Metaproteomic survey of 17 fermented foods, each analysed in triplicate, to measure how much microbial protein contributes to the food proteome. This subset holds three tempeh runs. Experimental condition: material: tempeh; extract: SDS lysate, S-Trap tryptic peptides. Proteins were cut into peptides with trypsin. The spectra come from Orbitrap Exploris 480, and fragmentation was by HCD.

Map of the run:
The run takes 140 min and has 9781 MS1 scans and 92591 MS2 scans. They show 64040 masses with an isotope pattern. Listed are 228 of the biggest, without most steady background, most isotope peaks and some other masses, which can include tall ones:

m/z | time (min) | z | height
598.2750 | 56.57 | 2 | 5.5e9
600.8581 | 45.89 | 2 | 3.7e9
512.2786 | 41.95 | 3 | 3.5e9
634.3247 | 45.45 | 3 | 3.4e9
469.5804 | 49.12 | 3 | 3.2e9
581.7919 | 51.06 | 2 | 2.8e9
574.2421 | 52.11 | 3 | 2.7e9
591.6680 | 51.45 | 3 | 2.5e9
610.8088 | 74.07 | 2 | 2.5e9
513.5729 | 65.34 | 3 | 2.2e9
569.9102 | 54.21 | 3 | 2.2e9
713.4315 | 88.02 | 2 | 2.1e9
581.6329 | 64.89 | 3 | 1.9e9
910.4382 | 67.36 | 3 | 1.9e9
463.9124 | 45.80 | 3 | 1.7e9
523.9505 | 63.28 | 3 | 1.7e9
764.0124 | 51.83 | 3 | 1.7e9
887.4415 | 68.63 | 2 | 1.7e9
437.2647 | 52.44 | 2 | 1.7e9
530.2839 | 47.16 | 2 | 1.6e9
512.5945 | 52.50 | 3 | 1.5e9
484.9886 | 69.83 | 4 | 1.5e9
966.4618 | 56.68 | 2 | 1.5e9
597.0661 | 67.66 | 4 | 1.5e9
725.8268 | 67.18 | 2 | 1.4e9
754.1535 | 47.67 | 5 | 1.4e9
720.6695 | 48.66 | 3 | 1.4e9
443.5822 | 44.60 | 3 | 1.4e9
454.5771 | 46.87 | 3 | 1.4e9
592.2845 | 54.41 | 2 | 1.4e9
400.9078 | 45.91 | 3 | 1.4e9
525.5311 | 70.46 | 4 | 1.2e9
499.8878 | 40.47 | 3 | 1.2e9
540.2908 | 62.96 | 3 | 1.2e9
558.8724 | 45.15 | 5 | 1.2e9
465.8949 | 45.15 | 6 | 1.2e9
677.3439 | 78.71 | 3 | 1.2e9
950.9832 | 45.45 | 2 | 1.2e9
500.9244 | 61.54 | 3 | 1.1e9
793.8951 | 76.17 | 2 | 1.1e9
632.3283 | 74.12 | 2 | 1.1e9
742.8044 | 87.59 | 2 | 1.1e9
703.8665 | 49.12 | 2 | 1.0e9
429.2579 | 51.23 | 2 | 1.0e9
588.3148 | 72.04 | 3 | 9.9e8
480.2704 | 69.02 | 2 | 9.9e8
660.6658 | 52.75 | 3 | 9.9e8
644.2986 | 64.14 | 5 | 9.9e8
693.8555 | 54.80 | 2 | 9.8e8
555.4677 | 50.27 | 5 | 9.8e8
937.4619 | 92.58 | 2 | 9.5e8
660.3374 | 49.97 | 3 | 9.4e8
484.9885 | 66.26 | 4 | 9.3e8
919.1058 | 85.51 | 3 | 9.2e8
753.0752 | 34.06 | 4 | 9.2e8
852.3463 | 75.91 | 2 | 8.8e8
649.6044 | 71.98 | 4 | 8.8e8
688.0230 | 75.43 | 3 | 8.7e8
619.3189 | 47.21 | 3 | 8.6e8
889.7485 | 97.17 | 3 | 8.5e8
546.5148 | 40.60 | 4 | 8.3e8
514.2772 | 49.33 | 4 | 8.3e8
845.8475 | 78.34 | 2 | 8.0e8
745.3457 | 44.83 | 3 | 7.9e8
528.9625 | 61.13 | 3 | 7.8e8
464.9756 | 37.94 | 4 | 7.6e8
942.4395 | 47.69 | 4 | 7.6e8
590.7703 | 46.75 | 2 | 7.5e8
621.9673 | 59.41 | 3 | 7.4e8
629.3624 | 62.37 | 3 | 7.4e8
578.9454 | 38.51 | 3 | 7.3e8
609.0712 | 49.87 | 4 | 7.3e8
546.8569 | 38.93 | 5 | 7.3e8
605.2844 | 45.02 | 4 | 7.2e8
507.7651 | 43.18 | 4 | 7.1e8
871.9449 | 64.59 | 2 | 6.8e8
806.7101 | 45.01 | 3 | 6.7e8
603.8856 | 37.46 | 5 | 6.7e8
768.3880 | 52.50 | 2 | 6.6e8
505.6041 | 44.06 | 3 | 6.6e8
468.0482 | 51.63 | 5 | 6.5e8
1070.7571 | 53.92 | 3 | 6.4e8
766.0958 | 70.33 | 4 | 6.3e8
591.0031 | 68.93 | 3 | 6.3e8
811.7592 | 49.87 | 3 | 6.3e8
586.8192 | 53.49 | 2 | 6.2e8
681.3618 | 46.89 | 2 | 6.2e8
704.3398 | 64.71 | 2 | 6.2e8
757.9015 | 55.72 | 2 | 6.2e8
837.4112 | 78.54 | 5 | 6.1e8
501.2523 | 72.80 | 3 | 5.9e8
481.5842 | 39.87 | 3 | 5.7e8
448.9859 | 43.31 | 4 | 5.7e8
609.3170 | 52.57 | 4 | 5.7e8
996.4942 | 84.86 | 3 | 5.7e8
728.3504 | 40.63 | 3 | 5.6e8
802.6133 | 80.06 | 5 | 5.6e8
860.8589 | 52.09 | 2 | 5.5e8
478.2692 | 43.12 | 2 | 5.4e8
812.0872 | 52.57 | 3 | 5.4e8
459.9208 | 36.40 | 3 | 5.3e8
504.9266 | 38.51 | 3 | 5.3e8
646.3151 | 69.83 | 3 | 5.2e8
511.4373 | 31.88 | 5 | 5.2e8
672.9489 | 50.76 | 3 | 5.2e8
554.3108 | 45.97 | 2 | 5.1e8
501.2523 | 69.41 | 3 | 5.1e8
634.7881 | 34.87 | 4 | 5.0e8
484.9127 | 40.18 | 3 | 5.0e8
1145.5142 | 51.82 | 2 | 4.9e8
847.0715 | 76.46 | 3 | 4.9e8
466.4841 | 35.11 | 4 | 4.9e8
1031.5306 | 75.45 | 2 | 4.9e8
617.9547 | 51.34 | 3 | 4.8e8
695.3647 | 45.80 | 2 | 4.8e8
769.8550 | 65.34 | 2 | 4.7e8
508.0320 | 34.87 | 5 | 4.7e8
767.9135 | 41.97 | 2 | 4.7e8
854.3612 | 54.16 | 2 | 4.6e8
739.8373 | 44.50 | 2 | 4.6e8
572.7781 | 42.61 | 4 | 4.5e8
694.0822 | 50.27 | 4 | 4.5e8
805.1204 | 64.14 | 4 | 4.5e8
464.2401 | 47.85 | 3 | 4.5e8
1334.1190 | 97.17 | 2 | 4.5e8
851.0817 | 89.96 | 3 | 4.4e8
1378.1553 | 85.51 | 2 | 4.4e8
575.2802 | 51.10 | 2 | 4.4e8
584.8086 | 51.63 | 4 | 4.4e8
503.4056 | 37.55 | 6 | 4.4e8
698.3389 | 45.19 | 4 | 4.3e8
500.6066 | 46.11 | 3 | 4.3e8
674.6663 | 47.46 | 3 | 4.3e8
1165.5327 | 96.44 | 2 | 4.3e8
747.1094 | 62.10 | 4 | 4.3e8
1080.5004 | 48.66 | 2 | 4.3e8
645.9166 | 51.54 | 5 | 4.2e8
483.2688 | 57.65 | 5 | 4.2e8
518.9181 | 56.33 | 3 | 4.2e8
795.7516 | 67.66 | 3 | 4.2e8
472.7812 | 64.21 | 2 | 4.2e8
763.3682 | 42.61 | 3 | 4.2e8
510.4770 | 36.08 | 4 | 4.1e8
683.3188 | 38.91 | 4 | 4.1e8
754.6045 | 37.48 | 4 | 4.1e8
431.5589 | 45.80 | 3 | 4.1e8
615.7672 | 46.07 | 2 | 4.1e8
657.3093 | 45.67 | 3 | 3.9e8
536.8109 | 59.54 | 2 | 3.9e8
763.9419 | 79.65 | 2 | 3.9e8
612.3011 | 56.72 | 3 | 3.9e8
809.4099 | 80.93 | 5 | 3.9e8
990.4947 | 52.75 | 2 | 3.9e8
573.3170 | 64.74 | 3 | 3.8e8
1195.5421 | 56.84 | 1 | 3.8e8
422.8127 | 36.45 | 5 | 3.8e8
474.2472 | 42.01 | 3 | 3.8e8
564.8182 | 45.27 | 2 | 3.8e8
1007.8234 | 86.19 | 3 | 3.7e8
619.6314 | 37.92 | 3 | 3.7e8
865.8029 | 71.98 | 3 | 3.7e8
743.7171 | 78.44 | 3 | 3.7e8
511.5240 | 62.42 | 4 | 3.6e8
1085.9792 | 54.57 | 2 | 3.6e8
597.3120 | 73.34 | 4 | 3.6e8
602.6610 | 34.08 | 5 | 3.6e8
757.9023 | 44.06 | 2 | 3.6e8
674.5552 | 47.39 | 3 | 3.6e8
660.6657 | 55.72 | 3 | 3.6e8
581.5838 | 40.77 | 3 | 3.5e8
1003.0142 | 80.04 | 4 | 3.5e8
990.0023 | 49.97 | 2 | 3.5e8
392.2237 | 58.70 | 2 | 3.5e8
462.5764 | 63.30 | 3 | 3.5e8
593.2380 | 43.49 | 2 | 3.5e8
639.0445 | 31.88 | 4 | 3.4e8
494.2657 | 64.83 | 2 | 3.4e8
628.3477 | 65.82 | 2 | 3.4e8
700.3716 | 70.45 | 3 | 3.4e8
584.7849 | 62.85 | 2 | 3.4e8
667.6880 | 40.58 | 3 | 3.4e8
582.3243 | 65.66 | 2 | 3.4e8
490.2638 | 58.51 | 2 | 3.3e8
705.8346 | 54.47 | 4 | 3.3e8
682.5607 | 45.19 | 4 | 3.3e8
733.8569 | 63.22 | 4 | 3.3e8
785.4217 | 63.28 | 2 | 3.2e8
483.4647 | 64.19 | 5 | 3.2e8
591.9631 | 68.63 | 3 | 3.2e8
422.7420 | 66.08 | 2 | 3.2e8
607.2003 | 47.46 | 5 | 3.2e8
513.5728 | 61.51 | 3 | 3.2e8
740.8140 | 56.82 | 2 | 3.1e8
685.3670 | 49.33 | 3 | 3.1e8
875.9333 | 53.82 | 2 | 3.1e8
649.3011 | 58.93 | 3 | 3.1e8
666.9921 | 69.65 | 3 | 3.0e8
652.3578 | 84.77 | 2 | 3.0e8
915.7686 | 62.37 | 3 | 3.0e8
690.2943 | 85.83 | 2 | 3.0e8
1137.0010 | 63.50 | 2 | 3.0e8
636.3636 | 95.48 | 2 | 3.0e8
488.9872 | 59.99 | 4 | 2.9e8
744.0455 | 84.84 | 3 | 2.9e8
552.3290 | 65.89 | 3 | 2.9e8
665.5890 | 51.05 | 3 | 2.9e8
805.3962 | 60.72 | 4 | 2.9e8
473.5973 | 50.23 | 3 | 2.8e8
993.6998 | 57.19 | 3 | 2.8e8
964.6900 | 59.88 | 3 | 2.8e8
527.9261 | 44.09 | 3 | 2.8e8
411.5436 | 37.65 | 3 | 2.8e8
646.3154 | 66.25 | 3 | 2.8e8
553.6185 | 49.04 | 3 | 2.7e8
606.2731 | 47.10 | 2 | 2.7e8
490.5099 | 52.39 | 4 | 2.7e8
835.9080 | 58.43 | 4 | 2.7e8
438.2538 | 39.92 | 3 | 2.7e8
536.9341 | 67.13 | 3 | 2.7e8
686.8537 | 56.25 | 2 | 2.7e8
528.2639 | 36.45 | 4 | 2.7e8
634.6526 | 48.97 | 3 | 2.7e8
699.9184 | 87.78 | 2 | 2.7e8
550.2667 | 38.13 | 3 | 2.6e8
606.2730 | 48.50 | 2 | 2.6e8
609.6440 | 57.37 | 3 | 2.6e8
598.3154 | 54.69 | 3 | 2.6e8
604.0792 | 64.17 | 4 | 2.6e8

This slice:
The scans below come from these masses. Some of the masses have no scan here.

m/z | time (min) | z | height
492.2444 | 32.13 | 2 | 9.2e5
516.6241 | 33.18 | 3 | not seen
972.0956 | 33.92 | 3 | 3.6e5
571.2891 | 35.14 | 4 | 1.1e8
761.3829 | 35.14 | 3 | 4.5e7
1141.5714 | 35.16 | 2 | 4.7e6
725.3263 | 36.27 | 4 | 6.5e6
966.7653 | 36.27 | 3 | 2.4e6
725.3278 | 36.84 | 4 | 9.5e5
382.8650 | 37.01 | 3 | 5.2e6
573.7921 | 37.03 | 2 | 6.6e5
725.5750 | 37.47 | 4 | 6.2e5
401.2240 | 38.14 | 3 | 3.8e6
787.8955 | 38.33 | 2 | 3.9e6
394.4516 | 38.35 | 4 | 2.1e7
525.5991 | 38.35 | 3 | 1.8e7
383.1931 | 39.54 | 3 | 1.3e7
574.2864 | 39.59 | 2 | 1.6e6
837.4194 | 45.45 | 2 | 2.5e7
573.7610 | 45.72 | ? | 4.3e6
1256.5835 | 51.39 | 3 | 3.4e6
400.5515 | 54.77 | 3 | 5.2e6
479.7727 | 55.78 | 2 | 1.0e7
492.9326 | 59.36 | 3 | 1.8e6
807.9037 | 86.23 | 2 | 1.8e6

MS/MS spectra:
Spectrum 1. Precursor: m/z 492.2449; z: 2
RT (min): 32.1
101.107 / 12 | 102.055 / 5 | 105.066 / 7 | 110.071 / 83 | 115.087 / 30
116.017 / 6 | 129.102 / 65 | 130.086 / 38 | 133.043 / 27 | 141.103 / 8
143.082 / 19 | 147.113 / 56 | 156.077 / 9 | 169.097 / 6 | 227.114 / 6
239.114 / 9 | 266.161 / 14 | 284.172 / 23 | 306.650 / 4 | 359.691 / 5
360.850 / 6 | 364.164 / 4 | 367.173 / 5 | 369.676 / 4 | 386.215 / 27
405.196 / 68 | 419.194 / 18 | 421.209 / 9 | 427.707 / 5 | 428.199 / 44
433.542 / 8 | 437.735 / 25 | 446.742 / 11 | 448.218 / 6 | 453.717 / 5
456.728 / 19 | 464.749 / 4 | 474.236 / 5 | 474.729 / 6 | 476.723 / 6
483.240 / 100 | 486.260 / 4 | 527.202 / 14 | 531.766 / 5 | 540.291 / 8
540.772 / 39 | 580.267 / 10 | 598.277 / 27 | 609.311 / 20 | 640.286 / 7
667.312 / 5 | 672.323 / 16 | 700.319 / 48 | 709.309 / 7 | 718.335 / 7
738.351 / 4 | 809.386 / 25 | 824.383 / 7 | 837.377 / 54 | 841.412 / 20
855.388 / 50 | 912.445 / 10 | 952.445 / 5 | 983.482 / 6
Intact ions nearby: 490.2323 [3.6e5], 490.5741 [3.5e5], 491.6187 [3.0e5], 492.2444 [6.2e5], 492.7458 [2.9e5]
Best candidate: AASRPGC[+57.0215]HK, 0.99
Fragment annotation: 147.113 (y(1)) | 284.172 (y(2)) | 598.277 (y(5)) | 841.412 (y(7)) | 421.209 (y(7)^2) | 912.445 (y(8)) | 456.728 (y(8)^2) | 143.082 (b(2)) | 386.215 (b(4)) | 540.291 (b(6)) | 700.319 (b(7)) | 837.377 (b(8)) | 419.194 (b(8)^2) | 129.102 (y(1)-H2O) | 130.086 (y(1)-NH3) | 266.161 (y(2)-H2O) | 824.383 (y(7)-NH3) | 448.218 (y(8)-NH3^2) | 115.087 (a(2)) | 672.323 (a(7)) | 809.386 (a(8)) | 483.240 (precursor-H2O^2) | 983.482 (precursor) | 101.107 (imm K) | 110.071 (imm H) | 133.043 (imm C(cam))

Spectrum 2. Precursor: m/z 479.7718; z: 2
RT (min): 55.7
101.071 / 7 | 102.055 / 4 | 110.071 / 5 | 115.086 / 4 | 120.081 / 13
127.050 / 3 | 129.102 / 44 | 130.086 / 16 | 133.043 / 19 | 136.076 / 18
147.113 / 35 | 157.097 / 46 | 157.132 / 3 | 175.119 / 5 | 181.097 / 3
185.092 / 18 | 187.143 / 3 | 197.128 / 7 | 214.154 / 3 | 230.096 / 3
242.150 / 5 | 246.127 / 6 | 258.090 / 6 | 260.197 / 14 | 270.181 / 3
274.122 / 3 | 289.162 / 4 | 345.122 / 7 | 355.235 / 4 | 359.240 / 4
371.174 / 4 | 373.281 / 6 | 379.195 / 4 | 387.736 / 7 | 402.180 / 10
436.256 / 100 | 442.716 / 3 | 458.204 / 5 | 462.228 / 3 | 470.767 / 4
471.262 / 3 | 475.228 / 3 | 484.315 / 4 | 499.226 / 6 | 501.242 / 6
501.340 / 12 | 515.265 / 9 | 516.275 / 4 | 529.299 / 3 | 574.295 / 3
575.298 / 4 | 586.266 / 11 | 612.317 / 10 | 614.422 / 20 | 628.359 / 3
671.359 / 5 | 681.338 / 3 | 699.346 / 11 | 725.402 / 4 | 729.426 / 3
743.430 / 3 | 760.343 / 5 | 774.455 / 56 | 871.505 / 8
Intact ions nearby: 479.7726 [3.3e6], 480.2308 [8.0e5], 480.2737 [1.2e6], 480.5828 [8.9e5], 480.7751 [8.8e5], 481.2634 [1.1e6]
Best candidate: SPC[+57.0215]IQIIK, 0.99
Fragment annotation: 147.113 (y(1)) | 260.197 (y(2)) | 373.281 (y(3)) | 501.340 (y(4)) | 614.422 (y(5)) | 774.455 (y(6)) | 871.505 (y(7)) | 436.256 (y(7)^2) | 185.092 (b(2)) | 345.122 (b(3)) | 458.204 (b(4)) | 586.266 (b(5)) | 699.346 (b(6)) | 129.102 (y(1)-H2O) | 130.086 (y(1)-NH3) | 484.315 (y(4)-NH3) | 681.338 (b(6)-H2O) | 157.097 (a(2)) | 470.767 (precursor-H2O^2) | 471.262 (precursor-NH3^2) | 214.154 (int IQ-CO) | 230.096 (int PC[+57.0215]-CO) | 242.150 (int IQ) | 246.127 (int C[+57.0215]I-CO) | 258.090 (int PC[+57.0215]) | 274.122 (int C[+57.0215]I) | 355.235 (int IQI) | 371.174 (int PC[+57.0215]I) | 402.180 (int C[+57.0215]IQ) | 515.265 (int C[+57.0215]IQI) | 612.317 (int PC[+57.0215]IQI) | 725.402 (int PC[+57.0215]IQII) | 101.071 (imm Q) | 133.043 (imm C(cam))

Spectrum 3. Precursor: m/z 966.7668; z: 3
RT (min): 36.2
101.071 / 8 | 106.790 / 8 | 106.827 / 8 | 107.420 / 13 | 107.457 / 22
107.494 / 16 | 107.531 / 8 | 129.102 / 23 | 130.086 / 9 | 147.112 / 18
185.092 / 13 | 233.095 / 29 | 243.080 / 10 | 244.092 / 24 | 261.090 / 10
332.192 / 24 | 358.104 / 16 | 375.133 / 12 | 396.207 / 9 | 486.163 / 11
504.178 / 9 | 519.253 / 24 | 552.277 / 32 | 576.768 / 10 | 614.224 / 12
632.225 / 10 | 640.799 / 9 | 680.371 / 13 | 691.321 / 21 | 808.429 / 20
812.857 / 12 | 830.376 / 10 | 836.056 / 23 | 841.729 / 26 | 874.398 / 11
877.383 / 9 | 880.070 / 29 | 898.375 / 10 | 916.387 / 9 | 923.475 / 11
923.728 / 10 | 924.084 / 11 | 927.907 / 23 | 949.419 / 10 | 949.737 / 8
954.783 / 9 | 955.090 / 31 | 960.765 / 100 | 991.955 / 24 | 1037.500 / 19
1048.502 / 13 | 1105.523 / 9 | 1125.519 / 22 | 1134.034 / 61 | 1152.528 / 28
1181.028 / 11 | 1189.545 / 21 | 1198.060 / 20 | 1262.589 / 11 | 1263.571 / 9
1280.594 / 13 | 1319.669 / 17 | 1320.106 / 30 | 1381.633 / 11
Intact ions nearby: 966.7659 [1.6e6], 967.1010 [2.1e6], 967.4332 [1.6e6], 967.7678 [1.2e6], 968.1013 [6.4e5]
Best candidate: EMDQQGNLKTENETQDNDQKGYGGAK, 0.99
Fragment annotation: 147.112 (y(1)) | 332.192 (y(4)) | 552.277 (y(6)) | 680.371 (y(7)) | 808.429 (y(8)) | 1037.500 (y(10)) | 519.253 (y(10)^2) | 1152.528 (y(11)) | 576.768 (y(11)^2) | 1280.594 (y(12)) | 640.799 (y(12)^2) | 1381.633 (y(13)) | 691.321 (y(13)^2) | 812.857 (y(15)^2) | 877.383 (y(16)^2) | 927.907 (y(17)^2) | 991.955 (y(18)^2) | 1048.502 (y(19)^2) | 1105.523 (y(20)^2) | 1134.034 (y(21)^2) | 1198.060 (y(22)^2) | 841.729 (y(23)^3) | 880.070 (y(24)^3) | 261.090 (b(2)) | 504.178 (b(4)) | 916.387 (b(8)) | 129.102 (y(1)-H2O) | 130.086 (y(1)-NH3) | 396.207 (y(8)-NH3^2) | 1262.589 (y(12)-H2O) | 1263.571 (y(12)-NH3) | 1125.519 (y(21)-NH3^2) | 1189.545 (y(22)-NH3^2) | 243.080 (b(2)-H2O) | 358.104 (b(3)-H2O) | 486.163 (b(4)-H2O) | 614.224 (b(5)-H2O) | 898.375 (b(8)-H2O) | 233.095 (a(2)) | 960.765 (precursor-H2O^3) | 244.092 (int DQ) | 375.133 (int MDQ) | 101.071 (imm Q)

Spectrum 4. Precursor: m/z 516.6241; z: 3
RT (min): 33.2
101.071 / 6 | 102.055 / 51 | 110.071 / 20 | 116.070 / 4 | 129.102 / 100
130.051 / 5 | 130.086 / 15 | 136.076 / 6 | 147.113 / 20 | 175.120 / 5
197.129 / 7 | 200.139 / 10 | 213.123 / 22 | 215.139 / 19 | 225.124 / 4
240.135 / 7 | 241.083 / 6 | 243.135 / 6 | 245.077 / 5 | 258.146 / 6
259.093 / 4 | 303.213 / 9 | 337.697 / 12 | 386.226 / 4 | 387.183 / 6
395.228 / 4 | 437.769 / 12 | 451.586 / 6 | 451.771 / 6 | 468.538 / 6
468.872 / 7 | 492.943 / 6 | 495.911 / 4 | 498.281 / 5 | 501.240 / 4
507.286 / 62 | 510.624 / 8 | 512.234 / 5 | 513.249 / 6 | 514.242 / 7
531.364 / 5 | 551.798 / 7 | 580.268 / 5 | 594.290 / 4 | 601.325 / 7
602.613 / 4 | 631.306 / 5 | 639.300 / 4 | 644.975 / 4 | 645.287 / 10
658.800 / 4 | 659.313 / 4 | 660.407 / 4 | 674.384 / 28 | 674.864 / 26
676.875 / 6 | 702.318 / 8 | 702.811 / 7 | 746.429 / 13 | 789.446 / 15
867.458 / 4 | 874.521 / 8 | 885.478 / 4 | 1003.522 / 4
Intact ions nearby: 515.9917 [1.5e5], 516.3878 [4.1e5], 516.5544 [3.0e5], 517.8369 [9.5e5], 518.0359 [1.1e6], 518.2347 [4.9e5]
Best candidate: AKFVVEKAEQDKR, 0.99
Fragment annotation: 175.120 (y(1)) | 303.213 (y(2)) | 1003.522 (y(8)) | 551.798 (y(9)^2) | 601.325 (y(10)^2) | 674.864 (y(11)^2) | 492.943 (y(12)^3) | 200.139 (b(2)) | 674.384 (b(6)) | 337.697 (b(6)^2) | 510.624 (precursor-H2O^3) | 101.071 (imm Q) | 102.055 (imm E)

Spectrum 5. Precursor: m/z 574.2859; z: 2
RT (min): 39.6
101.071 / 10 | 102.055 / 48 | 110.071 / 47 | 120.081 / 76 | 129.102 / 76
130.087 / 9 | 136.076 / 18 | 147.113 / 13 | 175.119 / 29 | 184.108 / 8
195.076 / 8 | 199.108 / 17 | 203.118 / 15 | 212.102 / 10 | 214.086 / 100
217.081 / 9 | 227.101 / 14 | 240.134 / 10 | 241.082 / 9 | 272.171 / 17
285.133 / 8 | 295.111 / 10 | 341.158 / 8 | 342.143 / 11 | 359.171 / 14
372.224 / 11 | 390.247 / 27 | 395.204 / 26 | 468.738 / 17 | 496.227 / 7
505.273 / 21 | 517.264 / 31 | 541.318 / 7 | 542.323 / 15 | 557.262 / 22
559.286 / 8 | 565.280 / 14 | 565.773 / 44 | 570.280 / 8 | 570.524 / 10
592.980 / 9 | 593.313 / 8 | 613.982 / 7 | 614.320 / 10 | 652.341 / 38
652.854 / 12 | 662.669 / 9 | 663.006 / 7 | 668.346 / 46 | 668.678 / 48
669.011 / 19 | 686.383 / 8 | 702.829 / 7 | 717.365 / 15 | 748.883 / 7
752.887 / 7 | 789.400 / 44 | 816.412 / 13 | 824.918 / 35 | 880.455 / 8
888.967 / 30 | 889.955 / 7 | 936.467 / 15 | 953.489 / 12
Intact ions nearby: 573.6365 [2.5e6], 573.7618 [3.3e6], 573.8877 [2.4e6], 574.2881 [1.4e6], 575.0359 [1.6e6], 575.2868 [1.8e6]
Best candidate: NPFHFN[+0.9840]SKR, 0.99
Fragment annotation: 175.119 (y(1)) | 390.247 (y(3)) | 505.273 (y(4)) | 652.341 (y(5)) | 789.400 (y(6)) | 395.204 (y(6)^2) | 936.467 (y(7)) | 468.738 (y(7)^2) | 517.264 (y(8)^2) | 212.102 (b(2)) | 359.171 (b(3)) | 496.227 (b(4)) | 195.076 (b(2)-NH3) | 341.158 (b(3)-H2O) | 342.143 (b(3)-NH3) | 184.108 (a(2)) | 565.280 (precursor-H2O^2) | 565.773 (precursor-NH3^2) | 110.071 (imm H) | 120.081 (imm F)

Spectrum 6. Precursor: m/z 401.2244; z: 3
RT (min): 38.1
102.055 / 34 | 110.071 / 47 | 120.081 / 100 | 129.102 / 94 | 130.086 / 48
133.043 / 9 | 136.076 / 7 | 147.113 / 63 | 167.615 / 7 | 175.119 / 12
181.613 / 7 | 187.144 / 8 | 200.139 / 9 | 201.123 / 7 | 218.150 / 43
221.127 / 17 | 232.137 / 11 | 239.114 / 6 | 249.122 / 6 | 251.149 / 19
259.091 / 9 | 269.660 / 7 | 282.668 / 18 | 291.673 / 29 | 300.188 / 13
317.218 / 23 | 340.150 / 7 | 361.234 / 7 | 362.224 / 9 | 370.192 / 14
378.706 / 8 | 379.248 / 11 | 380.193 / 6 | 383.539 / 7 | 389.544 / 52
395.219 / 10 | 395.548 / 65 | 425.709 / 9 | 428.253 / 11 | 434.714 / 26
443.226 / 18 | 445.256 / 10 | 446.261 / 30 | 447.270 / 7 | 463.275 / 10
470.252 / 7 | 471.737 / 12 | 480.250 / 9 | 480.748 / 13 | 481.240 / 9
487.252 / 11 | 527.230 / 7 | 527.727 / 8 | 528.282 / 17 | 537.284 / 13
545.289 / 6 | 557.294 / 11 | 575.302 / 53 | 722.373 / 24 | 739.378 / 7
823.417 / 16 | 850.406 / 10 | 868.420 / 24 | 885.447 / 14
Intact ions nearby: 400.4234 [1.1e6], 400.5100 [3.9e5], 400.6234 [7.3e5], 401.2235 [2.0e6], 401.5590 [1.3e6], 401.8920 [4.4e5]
Best candidate: KLHTFEEVAK, 0.99
Fragment annotation: 147.113 (y(1)) | 218.150 (y(2)) | 317.218 (y(3)) | 446.261 (y(4)) | 575.302 (y(5)) | 722.373 (y(6)) | 823.417 (y(7)) | 480.748 (y(8)^2) | 537.284 (y(9)^2) | 379.248 (b(3)) | 378.706 (b(6)^2) | 885.447 (b(7)) | 443.226 (b(7)^2) | 528.282 (b(9)^2) | 129.102 (y(1)-H2O) | 130.086 (y(1)-NH3) | 200.139 (y(2)-H2O) | 201.123 (y(2)-NH3) | 300.188 (y(3)-NH3) | 428.253 (y(4)-H2O) | 557.294 (y(5)-H2O) | 471.737 (y(8)-H2O^2) | 361.234 (b(3)-H2O) | 362.224 (b(3)-NH3) | 181.613 (b(3)-NH3^2) | 232.137 (b(4)-NH3^2) | 739.378 (b(6)-NH3) | 370.192 (b(6)-NH3^2) | 868.420 (b(7)-NH3) | 434.714 (b(7)-NH3^2) | 395.219 (precursor-H2O^3) | 395.548 (precursor-NH3^3) | 221.127 (int TF-CO) | 239.114 (int HT) | 249.122 (int TF) | 251.149 (int LH) | 259.091 (int EE) | 102.055 (imm E) | 110.071 (imm H) | 120.081 (imm F)

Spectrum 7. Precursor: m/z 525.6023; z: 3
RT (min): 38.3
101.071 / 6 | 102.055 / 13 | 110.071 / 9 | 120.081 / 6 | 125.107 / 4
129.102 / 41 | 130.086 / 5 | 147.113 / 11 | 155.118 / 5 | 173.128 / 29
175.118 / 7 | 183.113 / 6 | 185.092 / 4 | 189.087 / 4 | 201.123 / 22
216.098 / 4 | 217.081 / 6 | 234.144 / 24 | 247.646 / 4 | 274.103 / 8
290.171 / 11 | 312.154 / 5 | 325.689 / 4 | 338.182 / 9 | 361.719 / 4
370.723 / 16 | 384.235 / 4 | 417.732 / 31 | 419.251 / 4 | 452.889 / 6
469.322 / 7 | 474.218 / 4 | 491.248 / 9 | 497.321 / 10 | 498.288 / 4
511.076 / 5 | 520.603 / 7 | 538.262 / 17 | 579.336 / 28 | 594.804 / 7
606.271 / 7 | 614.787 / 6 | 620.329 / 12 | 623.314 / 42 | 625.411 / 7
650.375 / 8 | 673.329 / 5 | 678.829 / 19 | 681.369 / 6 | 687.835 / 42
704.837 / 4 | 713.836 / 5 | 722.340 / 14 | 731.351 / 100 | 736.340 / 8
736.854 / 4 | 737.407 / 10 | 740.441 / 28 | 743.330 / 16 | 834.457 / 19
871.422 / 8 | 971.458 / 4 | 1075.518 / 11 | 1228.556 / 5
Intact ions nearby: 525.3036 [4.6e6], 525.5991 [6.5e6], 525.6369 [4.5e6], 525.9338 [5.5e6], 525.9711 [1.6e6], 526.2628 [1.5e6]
Best candidate: LSEGLGFKHDQESK, 0.90
Fragment annotation: 147.113 (y(1)) | 234.144 (y(2)) | 491.248 (y(4)) | 606.271 (y(5)) | 743.330 (y(6)) | 871.422 (y(7)) | 1075.518 (y(9)) | 538.262 (y(9)^2) | 594.804 (y(10)^2) | 623.314 (y(11)^2) | 687.835 (y(12)^2) | 731.351 (y(13)^2) | 201.123 (b(2)) | 129.102 (y(1)-H2O) | 130.086 (y(1)-NH3) | 474.218 (y(4)-NH3) | 678.829 (y(12)-H2O^2) | 722.340 (y(13)-H2O^2) | 183.113 (b(2)-H2O) | 312.154 (b(3)-H2O) | 173.128 (a(2)) | 189.087 (int SE-CO) | 217.081 (int SE) | 274.103 (int SEG) | 101.071 (imm Q) | 102.055 (imm E) | 110.071 (imm H) | 120.081 (imm F)
Probably mixed in: RGVAIKDPSAPHGLR/3 at m/z 525.31, with 175.118 (y(1)) | 384.235 (b(4)) | 497.321 (b(5)) | 579.336 (y(5)) | 625.411 (b(6)) | 650.375 (y(6)) | 737.407 (y(7)) | 740.441 (b(7)) | 834.457 (y(8))

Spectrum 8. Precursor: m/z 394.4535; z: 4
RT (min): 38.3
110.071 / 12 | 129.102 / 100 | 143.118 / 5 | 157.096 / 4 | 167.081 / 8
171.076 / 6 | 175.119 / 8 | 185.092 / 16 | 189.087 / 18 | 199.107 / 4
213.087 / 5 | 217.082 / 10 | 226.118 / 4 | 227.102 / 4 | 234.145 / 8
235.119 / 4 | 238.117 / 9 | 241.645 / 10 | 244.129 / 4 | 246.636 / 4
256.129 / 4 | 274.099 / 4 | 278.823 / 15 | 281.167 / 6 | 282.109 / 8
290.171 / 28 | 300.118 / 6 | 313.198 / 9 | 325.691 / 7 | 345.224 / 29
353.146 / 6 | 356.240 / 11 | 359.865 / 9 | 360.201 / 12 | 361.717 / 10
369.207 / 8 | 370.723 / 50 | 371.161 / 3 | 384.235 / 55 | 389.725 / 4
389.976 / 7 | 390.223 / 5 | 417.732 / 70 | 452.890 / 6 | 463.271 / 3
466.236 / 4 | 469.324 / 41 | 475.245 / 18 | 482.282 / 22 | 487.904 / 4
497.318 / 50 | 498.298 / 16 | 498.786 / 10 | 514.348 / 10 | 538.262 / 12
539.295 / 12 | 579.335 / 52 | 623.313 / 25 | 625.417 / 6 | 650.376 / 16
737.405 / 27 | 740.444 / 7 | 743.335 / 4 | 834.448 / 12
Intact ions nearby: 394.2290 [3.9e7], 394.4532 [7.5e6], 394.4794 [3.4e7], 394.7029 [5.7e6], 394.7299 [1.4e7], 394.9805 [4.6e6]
The same neutral mass as scan 7, in a different charge state and at about the same time. The peaks in common include that scan's y(2), y(6), y(9)^2 and y(11)^2.
Best candidate: LSEGLGFKHDQESK, 0.90
Fragment annotation: 234.145 (y(2)) | 743.335 (y(6)) | 538.262 (y(9)^2) | 623.313 (y(11)^2) | 487.904 (y(13)^3) | 129.102 (y(1)-H2O) | 110.071 (imm H)
Probably mixed in: RGVAIKDPSAPHGLR/4 at m/z 394.23, with 175.119 (y(1)) | 313.198 (b(3)) | 345.224 (y(3)) | 384.235 (b(4)) | 482.282 (y(4)) | 497.318 (b(5)) | 579.335 (y(5)) | 625.417 (b(6)) | 650.376 (y(6)) | 737.405 (y(7)) | 740.444 (b(7))

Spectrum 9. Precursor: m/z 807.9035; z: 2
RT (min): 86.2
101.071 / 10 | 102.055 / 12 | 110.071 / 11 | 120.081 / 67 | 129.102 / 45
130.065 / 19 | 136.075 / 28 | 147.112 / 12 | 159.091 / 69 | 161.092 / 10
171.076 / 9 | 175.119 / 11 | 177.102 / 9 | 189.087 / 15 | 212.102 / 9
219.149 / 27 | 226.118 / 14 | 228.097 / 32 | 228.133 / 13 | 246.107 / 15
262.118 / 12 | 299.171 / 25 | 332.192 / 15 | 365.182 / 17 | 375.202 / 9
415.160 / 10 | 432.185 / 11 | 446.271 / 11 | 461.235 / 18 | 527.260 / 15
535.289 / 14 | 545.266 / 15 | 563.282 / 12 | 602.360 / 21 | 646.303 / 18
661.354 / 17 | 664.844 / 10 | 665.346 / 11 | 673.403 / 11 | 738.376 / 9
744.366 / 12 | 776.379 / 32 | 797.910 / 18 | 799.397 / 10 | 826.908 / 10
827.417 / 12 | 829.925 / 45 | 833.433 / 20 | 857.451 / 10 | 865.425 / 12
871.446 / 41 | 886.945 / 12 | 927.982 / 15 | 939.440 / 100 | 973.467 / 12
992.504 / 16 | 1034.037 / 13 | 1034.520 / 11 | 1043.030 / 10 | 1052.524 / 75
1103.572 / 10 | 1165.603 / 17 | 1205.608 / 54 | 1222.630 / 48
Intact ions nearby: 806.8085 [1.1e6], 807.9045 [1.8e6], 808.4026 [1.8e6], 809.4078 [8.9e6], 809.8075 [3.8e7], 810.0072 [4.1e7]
Best candidate: STGFGLIYDTVENAK, 0.99
Fragment annotation: 147.112 (y(1)) | 332.192 (y(3)) | 461.235 (y(4)) | 661.354 (y(6)) | 776.379 (y(7)) | 939.440 (y(8)) | 1052.524 (y(9)) | 1165.603 (y(10)) | 1222.630 (y(11)) | 189.087 (b(2)) | 246.107 (b(3)) | 563.282 (b(6)) | 129.102 (y(1)-H2O) | 1034.520 (y(9)-H2O) | 1205.608 (y(11)-NH3) | 171.076 (b(2)-H2O) | 228.097 (b(3)-H2O) | 432.185 (b(5)-H2O) | 545.266 (b(6)-H2O) | 161.092 (a(2)) | 535.289 (a(6)) | 799.397 (precursor-NH3^2) | 262.118 (int GFG) | 375.202 (int GFGL) | 102.055 (imm E) | 120.081 (imm F) | 136.075 (imm Y)

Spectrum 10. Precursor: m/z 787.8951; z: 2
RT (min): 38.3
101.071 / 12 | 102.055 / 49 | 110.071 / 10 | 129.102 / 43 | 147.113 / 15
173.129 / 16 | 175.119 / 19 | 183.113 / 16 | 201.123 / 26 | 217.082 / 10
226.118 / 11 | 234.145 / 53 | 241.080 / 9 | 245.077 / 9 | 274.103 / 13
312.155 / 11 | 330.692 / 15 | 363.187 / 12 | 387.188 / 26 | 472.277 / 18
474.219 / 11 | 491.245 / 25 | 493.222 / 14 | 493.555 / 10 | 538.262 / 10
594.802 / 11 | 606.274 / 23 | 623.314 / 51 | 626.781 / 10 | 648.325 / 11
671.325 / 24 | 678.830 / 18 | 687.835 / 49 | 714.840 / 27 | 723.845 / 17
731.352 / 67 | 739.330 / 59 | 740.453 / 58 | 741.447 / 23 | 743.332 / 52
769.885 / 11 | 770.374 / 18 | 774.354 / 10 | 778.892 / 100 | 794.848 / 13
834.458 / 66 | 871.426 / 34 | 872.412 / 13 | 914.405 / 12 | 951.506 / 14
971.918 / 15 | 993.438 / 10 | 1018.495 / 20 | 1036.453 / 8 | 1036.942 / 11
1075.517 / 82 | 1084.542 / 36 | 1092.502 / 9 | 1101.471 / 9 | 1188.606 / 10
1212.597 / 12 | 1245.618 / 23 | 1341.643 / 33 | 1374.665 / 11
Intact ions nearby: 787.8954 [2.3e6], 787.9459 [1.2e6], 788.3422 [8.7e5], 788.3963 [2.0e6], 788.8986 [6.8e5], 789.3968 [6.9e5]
The same neutral mass as scan 8, at another charge and at about the same time. Recurring here: scan 8's y(2), y(6), y(9)^2 and y(11)^2.
Best candidate: LSEGLGFKHDQESK, 0.99
Fragment annotation: 147.113 (y(1)) | 234.145 (y(2)) | 363.187 (y(3)) | 491.245 (y(4)) | 606.274 (y(5)) | 743.332 (y(6)) | 871.426 (y(7)) | 1018.495 (y(8)) | 1075.517 (y(9)) | 538.262 (y(9)^2) | 1188.606 (y(10)) | 594.802 (y(10)^2) | 1245.618 (y(11)) | 623.314 (y(11)^2) | 1374.665 (y(12)) | 687.835 (y(12)^2) | 731.352 (y(13)^2) | 201.123 (b(2)) | 387.188 (b(4)) | 1084.542 (b(10)) | 1212.597 (b(11)) | 1341.643 (b(12)) | 671.325 (b(12)^2) | 714.840 (b(13)^2) | 129.102 (y(1)-H2O) | 474.219 (y(4)-NH3) | 678.830 (y(12)-H2O^2) | 183.113 (b(2)-H2O) | 312.155 (b(3)-H2O) | 951.506 (b(9)-H2O) | 173.129 (a(2)) | 778.892 (precursor-H2O^2) | 217.082 (int SE) | 274.103 (int SEG) | 101.071 (imm Q) | 102.055 (imm E) | 110.071 (imm H)

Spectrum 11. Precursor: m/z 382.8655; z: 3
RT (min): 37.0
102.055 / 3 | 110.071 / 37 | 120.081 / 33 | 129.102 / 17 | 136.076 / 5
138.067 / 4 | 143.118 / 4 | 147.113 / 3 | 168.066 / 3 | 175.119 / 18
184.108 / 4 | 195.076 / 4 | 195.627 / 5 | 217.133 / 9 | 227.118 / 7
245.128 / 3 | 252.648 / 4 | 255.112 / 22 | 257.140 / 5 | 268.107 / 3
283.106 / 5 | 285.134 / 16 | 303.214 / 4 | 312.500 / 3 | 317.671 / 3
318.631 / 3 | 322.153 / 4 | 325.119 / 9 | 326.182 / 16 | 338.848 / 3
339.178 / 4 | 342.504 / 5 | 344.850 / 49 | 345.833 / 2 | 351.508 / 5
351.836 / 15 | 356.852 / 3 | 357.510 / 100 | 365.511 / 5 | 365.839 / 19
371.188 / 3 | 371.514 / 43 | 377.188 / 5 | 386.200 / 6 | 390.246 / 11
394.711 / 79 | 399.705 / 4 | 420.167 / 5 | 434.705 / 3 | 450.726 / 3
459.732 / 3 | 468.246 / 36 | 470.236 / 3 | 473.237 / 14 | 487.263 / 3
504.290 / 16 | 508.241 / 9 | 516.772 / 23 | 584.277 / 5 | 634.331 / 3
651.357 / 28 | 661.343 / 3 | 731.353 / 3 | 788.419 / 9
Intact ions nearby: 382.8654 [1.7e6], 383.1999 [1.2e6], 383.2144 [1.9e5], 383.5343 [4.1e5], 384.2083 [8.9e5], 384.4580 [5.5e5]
Against scan 5, the neutral mass is about 0.98 Da lighter. Shared peaks include scan 5's y(1) and y(3). Moved by the same mass, divided by the ion's charge: scan 5's y(4) to 504.290, y(5) to 651.357, y(6) to 788.419, y(6)^2 to 394.711, y(7)^2 to 468.246.
Best candidate: NPFHFNSKR, 0.99
Fragment annotation: 175.119 (y(1)) | 303.214 (y(2)) | 390.246 (y(3)) | 195.627 (y(3)^2) | 504.290 (y(4)) | 252.648 (y(4)^2) | 651.357 (y(5)) | 326.182 (y(5)^2) | 788.419 (y(6)) | 394.711 (y(6)^2) | 468.246 (y(7)^2) | 312.500 (y(7)^3) | 516.772 (y(8)^2) | 344.850 (y(8)^3) | 322.153 (b(5)^2) | 487.263 (y(4)-NH3) | 634.331 (y(5)-NH3) | 317.671 (y(5)-NH3^2) | 386.200 (y(6)-NH3^2) | 459.732 (y(7)-NH3^2) | 195.076 (b(2)-NH3) | 184.108 (a(2)) | 377.188 (precursor-NH3^3) | 217.133 (int PF-CO) | 245.128 (int PF) | 257.140 (int FH-CO) | 285.134 (int FH) | 110.071 (imm H) | 120.081 (imm F)

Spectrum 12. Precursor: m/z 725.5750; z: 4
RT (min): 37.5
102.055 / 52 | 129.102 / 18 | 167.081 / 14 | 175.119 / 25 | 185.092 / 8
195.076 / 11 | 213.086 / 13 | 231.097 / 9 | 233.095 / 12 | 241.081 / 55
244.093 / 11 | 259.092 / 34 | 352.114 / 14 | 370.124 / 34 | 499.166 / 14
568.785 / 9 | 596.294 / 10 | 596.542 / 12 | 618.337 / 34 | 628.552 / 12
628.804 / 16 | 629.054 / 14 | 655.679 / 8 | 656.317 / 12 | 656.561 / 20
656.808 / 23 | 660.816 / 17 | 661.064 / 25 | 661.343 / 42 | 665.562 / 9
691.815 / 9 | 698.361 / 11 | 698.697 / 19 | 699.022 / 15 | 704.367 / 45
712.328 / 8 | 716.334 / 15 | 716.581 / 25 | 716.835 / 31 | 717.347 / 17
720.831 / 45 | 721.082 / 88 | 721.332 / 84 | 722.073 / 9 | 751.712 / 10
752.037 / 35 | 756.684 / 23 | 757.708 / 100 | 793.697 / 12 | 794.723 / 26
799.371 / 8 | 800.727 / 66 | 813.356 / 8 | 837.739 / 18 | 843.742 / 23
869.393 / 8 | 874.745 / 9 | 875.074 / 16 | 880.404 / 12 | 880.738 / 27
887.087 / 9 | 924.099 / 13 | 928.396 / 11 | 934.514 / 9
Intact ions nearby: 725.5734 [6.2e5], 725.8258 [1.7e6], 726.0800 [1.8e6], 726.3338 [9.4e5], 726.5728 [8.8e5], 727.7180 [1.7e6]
Best candidate: EMDQQGNLKTENETQDN[+0.9840]DQKGYGGAK, 0.15 / EMDQQGNLKTENETQ[+0.9840]DNDQKGYGGAK, 0.10 / EMDQQGNLKTENETQDNDQ[+0.9840]KGYGGAK, 0.05 / something unlisted, 0.70
The fragments leave the site open.
Fragment annotation (top candidate): 691.815 (y(13)^2) | 813.356 (y(15)^2) | 928.396 (y(17)^2) | 756.684 (y(21)^3) | 799.371 (y(22)^3) | 880.404 (y(24)^3) | 129.102 (y(1)-H2O) | 102.055 (a(1)) | 233.095 (a(2)) | 880.738 (y(24)^3+i)

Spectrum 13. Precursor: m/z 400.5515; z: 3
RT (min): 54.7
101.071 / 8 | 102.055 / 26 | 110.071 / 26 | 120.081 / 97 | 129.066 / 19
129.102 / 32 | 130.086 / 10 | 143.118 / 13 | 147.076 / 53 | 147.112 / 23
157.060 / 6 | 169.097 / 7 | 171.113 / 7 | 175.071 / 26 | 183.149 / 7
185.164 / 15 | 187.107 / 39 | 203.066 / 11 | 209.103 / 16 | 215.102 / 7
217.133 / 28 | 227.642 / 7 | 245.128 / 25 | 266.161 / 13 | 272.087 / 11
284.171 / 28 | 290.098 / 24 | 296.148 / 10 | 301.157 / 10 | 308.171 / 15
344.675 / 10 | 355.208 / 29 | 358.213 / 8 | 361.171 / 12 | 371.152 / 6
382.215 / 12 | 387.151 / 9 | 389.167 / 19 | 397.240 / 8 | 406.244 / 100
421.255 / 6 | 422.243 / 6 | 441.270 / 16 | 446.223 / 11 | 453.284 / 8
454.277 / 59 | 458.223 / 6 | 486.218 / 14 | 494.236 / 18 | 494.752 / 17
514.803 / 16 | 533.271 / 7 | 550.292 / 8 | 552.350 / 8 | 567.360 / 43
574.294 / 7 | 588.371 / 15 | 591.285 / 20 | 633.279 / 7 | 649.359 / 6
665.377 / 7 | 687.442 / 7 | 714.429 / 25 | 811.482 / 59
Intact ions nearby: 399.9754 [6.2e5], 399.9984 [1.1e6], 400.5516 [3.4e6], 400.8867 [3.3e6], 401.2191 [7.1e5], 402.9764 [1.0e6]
Best candidate: SSDVPFIVAHK, 0.99
Fragment annotation: 147.112 (y(1)) | 284.171 (y(2)) | 355.208 (y(3)) | 454.277 (y(4)) | 227.642 (y(4)^2) | 567.360 (y(5)) | 714.429 (y(6)) | 811.482 (y(7)) | 406.244 (y(7)^2) | 175.071 (b(2)) | 290.098 (b(3)) | 389.167 (b(4)) | 486.218 (b(5)) | 129.102 (y(1)-H2O) | 130.086 (y(1)-NH3) | 266.161 (y(2)-H2O) | 157.060 (b(2)-H2O) | 272.087 (b(3)-H2O) | 371.152 (b(4)-H2O) | 147.076 (a(2)) | 361.171 (a(4)) | 458.223 (a(5)) | 143.118 (int VA-CO) | 171.113 (int VA) | 187.107 (int DV-CO) | 203.066 (int SD) | 209.103 (int AH) | 215.102 (int DV) | 217.133 (int PF-CO) | 245.128 (int PF) | 308.171 (int VAH) | 358.213 (int PFI) | 421.255 (int IVAH) | 665.377 (int PFIVAH) | 110.071 (imm H) | 120.081 (imm F)

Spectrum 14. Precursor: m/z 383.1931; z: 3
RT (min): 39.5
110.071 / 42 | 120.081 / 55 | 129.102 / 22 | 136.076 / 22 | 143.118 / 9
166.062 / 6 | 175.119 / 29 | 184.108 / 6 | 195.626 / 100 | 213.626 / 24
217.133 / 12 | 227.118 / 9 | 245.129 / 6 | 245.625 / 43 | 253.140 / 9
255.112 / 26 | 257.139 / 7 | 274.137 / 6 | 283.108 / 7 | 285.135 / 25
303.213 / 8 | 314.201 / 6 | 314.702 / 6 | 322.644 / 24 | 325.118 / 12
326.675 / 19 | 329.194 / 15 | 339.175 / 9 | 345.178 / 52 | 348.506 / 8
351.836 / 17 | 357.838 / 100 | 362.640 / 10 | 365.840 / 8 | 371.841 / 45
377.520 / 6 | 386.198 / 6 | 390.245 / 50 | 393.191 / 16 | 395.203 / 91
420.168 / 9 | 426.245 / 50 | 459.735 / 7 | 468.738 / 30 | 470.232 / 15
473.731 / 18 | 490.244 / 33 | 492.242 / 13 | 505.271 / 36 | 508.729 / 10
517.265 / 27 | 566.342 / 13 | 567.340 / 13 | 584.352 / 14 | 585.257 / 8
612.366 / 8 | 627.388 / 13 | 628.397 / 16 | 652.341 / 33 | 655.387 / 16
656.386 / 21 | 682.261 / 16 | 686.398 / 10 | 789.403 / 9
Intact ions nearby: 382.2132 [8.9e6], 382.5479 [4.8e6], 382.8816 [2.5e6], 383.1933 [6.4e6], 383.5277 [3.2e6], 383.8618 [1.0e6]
Same neutral mass as scan 5, in a different charge state and at about the same time. Shared peaks include that scan's y(1), y(3), y(4), y(5), y(6), y(6)^2, y(7)^2 and y(8)^2.
Best candidate: NPFHFN[+0.9840]SKR, 0.99
Fragment annotation: 175.119 (y(1)) | 303.213 (y(2)) | 390.245 (y(3)) | 195.626 (y(3)^2) | 505.271 (y(4)) | 253.140 (y(4)^2) | 652.341 (y(5)) | 326.675 (y(5)^2) | 789.403 (y(6)) | 395.203 (y(6)^2) | 468.738 (y(7)^2) | 517.265 (y(8)^2) | 345.178 (y(8)^3) | 386.198 (y(6)-H2O^2) | 459.735 (y(7)-H2O^2) | 184.108 (a(2)) | 377.520 (precursor-NH3^3) | 110.071 (imm H) | 120.081 (imm F)

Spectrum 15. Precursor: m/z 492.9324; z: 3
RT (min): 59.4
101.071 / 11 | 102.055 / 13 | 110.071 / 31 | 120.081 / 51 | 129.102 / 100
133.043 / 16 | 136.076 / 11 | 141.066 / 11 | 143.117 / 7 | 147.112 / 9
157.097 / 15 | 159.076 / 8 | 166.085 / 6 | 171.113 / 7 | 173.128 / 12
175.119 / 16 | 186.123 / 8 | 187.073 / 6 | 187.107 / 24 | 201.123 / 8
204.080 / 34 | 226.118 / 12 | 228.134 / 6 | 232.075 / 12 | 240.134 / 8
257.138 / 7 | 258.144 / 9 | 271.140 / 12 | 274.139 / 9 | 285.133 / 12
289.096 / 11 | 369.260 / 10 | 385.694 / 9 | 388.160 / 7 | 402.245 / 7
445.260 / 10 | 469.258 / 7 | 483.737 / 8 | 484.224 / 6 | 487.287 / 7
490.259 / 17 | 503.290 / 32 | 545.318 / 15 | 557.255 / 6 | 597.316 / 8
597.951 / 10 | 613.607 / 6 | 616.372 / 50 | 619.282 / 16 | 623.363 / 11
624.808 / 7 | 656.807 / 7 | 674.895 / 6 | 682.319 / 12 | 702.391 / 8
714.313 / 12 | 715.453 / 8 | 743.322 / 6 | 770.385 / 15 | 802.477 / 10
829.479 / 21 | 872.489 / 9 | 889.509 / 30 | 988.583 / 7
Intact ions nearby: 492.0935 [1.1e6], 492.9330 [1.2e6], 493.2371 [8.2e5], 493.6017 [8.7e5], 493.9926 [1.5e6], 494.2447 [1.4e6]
Best candidate: KSSADVSDLRRSR, 0.60 / something unlisted, 0.40
Fragment annotation: 175.119 (y(1)) | 802.477 (y(6)) | 889.509 (y(7)) | 445.260 (y(7)^2) | 988.583 (y(8)) | 201.123 (y(3)-NH3^2) | 872.489 (y(7)-NH3)

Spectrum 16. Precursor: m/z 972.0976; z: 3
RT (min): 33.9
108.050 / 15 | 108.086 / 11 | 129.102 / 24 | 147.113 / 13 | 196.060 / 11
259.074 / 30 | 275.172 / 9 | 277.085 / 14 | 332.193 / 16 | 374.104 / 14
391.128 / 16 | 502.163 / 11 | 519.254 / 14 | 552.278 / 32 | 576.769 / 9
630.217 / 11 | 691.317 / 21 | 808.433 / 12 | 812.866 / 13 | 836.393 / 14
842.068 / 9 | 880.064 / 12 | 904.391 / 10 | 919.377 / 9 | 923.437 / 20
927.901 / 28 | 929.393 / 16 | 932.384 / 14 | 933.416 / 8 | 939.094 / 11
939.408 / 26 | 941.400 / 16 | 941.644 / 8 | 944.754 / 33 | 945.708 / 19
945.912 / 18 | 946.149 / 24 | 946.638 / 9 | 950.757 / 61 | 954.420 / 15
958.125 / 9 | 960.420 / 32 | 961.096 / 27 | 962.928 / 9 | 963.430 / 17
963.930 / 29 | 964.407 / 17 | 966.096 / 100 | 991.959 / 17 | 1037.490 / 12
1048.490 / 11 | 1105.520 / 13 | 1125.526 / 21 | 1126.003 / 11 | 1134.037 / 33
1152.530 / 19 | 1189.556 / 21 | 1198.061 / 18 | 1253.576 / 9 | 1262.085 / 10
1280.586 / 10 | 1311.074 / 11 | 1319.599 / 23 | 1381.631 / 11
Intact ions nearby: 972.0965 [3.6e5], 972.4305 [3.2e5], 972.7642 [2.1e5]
Relative to scan 3, this peptide measures about 15.99 Da heavier. Recurring here: scan 3's y(13)^2, y(15)^2, y(17)^2, y(18)^2, y(19)^2, y(20)^2, y(21)^2 and y(22)^2. Shifted by that mass: that scan's b(2) to 277.085, b(8) to 932.384.
Best candidate: EM[+15.9949]DQQGNLKTENETQDNDQKGYGGAK, 0.99
Fragment annotation: 147.113 (y(1)) | 275.172 (y(3)) | 332.193 (y(4)) | 552.278 (y(6)) | 808.433 (y(8)) | 1037.490 (y(10)) | 519.254 (y(10)^2) | 1152.530 (y(11)) | 576.769 (y(11)^2) | 1280.586 (y(12)) | 1381.631 (y(13)) | 691.317 (y(13)^2) | 812.866 (y(15)^2) | 927.901 (y(17)^2) | 991.959 (y(18)^2) | 1048.490 (y(19)^2) | 1105.520 (y(20)^2) | 1134.037 (y(21)^2) | 1198.061 (y(22)^2) | 1262.085 (y(23)^2) | 1319.599 (y(24)^2) | 277.085 (b(2)) | 932.384 (b(8)) | 939.408 (b(16)^2) | 129.102 (y(1)-H2O) | 1125.526 (y(21)-NH3^2) | 1189.556 (y(22)-NH3^2) | 1253.576 (y(23)-NH3^2) | 1311.074 (y(24)-NH3^2) | 259.074 (b(2)-H2O) | 374.104 (b(3)-H2O) | 502.163 (b(4)-H2O) | 630.217 (b(5)-H2O) | 966.096 (precursor-H2O^3) | 391.128 (int M[+15.9949]DQ)

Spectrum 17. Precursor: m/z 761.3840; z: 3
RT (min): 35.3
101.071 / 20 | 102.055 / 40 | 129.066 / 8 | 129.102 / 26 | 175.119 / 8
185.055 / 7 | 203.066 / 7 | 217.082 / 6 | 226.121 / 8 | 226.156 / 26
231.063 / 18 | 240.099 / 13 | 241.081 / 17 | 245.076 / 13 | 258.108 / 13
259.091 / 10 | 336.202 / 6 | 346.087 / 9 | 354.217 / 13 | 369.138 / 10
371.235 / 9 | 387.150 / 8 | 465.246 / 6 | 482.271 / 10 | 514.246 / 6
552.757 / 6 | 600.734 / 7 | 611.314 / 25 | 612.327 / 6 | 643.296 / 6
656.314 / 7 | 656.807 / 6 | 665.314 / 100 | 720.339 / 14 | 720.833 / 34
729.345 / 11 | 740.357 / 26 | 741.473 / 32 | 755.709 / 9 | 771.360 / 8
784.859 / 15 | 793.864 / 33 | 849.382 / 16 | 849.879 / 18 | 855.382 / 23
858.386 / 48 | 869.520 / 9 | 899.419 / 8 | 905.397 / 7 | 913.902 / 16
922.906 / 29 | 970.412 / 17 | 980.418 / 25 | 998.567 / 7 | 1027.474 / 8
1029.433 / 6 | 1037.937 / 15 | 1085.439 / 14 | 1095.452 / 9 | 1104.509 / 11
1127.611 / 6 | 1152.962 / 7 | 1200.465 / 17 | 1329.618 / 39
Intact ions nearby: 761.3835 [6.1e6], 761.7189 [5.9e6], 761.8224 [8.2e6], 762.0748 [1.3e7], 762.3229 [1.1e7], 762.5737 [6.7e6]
Best candidate: IKVSRGVEEERTWVYC[+57.0215]DR, 0.90
Fragment annotation: 175.119 (y(1)) | 849.879 (y(13)^2) | 869.520 (b(8)) | 998.567 (b(9)) | 1127.611 (b(10)) | 217.082 (y(3)-NH3^2) | 755.709 (precursor-NH3^3) | 102.055 (imm E)

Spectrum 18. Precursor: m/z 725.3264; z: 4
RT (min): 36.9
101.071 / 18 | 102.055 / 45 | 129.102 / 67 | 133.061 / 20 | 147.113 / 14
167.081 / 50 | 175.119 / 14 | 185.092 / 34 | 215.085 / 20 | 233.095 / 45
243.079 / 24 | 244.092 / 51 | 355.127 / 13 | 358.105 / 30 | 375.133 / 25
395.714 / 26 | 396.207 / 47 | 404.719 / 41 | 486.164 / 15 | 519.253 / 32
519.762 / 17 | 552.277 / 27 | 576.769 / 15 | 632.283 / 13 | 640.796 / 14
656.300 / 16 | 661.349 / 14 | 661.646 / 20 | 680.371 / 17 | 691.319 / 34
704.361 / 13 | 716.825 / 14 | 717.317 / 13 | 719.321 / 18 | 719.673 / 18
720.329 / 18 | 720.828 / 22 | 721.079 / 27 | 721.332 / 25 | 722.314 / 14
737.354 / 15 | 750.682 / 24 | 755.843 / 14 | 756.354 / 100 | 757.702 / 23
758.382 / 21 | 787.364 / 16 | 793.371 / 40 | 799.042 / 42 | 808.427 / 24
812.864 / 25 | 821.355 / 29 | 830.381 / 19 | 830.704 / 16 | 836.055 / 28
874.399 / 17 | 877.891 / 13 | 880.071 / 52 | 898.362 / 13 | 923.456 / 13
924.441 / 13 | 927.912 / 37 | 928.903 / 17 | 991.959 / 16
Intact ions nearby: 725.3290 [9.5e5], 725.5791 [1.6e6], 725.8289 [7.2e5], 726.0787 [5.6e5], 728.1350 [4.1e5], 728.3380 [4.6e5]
Same neutral mass as scan 3, at another charge. Shared peaks include that scan's y(10)^2, y(11)^2, y(12)^2, y(13)^2, y(15)^2, y(17)^2, y(18)^2 and y(24)^3.
Best candidate: EMDQQGNLKTENETQDNDQKGYGGAK, 0.99
Fragment annotation: 147.113 (y(1)) | 552.277 (y(6)) | 680.371 (y(7)) | 808.427 (y(8)) | 404.719 (y(8)^2) | 923.456 (y(9)) | 519.253 (y(10)^2) | 576.769 (y(11)^2) | 640.796 (y(12)^2) | 691.319 (y(13)^2) | 755.843 (y(14)^2) | 812.864 (y(15)^2) | 927.912 (y(17)^2) | 991.959 (y(18)^2) | 661.646 (y(18)^3) | 737.354 (y(20)^3) | 756.354 (y(21)^3) | 799.042 (y(22)^3) | 880.071 (y(24)^3) | 129.102 (y(1)-H2O) | 396.207 (y(8)-NH3^2) | 632.283 (y(12)-NH3^2) | 243.079 (b(2)-H2O) | 358.105 (b(3)-H2O) | 486.164 (b(4)-H2O) | 898.362 (b(8)-H2O) | 102.055 (a(1)) | 233.095 (a(2)) | 720.828 (precursor-H2O^4) | 721.079 (precursor-NH3^4) | 244.092 (int DQ) | 375.133 (int MDQ) | 101.071 (imm Q) | 721.332 (precursor-NH3^4+i)

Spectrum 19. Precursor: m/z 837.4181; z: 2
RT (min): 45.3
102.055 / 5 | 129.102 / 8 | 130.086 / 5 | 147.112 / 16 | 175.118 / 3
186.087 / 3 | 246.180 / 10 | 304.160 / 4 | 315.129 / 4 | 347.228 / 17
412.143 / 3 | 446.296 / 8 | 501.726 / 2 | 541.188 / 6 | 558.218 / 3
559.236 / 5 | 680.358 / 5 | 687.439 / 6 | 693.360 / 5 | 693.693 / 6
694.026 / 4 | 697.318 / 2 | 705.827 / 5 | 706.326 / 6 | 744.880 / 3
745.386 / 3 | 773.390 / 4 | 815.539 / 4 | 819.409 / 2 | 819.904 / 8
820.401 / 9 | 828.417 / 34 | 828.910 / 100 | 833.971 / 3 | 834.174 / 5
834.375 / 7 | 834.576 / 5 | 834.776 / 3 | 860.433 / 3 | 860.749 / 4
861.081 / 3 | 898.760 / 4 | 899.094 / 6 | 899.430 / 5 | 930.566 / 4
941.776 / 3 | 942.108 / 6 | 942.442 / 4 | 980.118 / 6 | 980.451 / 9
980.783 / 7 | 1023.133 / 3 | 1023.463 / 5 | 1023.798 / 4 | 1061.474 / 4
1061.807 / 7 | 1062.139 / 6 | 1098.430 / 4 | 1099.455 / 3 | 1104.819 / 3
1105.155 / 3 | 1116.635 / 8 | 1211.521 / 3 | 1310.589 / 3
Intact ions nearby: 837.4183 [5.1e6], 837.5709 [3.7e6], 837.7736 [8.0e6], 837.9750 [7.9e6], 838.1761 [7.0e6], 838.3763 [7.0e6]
Best candidate: QGENEGEDKGAIVTVK, 0.99
Fragment annotation: 147.112 (y(1)) | 246.180 (y(2)) | 347.228 (y(3)) | 446.296 (y(4)) | 687.439 (y(7)) | 815.539 (y(8)) | 930.566 (y(9)) | 680.358 (y(13)^2) | 744.880 (y(14)^2) | 773.390 (y(15)^2) | 186.087 (b(2)) | 315.129 (b(3)) | 558.218 (b(5)) | 129.102 (y(1)-H2O) | 130.086 (y(1)-NH3) | 412.143 (b(4)-NH3) | 541.188 (b(5)-NH3) | 1098.430 (b(11)-NH3) | 1211.521 (b(12)-NH3) | 1310.589 (b(13)-NH3) | 705.827 (b(14)-H2O^2) | 706.326 (b(14)-NH3^2) | 828.417 (precursor-H2O^2) | 828.910 (precursor-NH3^2) | 102.055 (imm E) | 745.386 (y(14)^2+i)

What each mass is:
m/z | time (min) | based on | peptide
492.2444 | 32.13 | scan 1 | AASRPGC[+57.0215]HK
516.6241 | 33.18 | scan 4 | AKFVVEKAEQDKR
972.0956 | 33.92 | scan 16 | EM[+15.9949]DQQGNLKTENETQDNDQKGYGGAK
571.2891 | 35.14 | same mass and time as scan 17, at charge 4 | IKVSRGVEEERTWVYC[+57.0215]DR
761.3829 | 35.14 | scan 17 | IKVSRGVEEERTWVYC[+57.0215]DR
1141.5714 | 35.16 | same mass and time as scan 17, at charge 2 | IKVSRGVEEERTWVYC[+57.0215]DR
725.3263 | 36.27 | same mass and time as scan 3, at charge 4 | EMDQQGNLKTENETQDNDQKGYGGAK
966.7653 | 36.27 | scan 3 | EMDQQGNLKTENETQDNDQKGYGGAK
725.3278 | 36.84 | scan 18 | EMDQQGNLKTENETQDNDQKGYGGAK
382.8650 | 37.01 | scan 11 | NPFHFNSKR
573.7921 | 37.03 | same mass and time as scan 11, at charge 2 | NPFHFNSKR
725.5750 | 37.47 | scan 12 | EMDQQGNLKTENETQDN[+0.9840]DQKGYGGAK (only a guess)
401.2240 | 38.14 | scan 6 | KLHTFEEVAK
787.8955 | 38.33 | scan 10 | LSEGLGFKHDQESK
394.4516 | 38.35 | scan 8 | LSEGLGFKHDQESK
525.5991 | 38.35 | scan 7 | LSEGLGFKHDQESK
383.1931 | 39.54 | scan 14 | NPFHFN[+0.9840]SKR
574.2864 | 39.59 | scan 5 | NPFHFN[+0.9840]SKR
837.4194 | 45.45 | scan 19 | QGENEGEDKGAIVTVK
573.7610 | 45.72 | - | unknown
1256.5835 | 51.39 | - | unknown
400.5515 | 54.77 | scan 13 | SSDVPFIVAHK
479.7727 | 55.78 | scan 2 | SPC[+57.0215]IQIIK
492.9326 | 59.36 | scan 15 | KSSADVSDLRRSR (uncertain)
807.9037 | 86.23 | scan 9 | STGFGLIYDTVENAK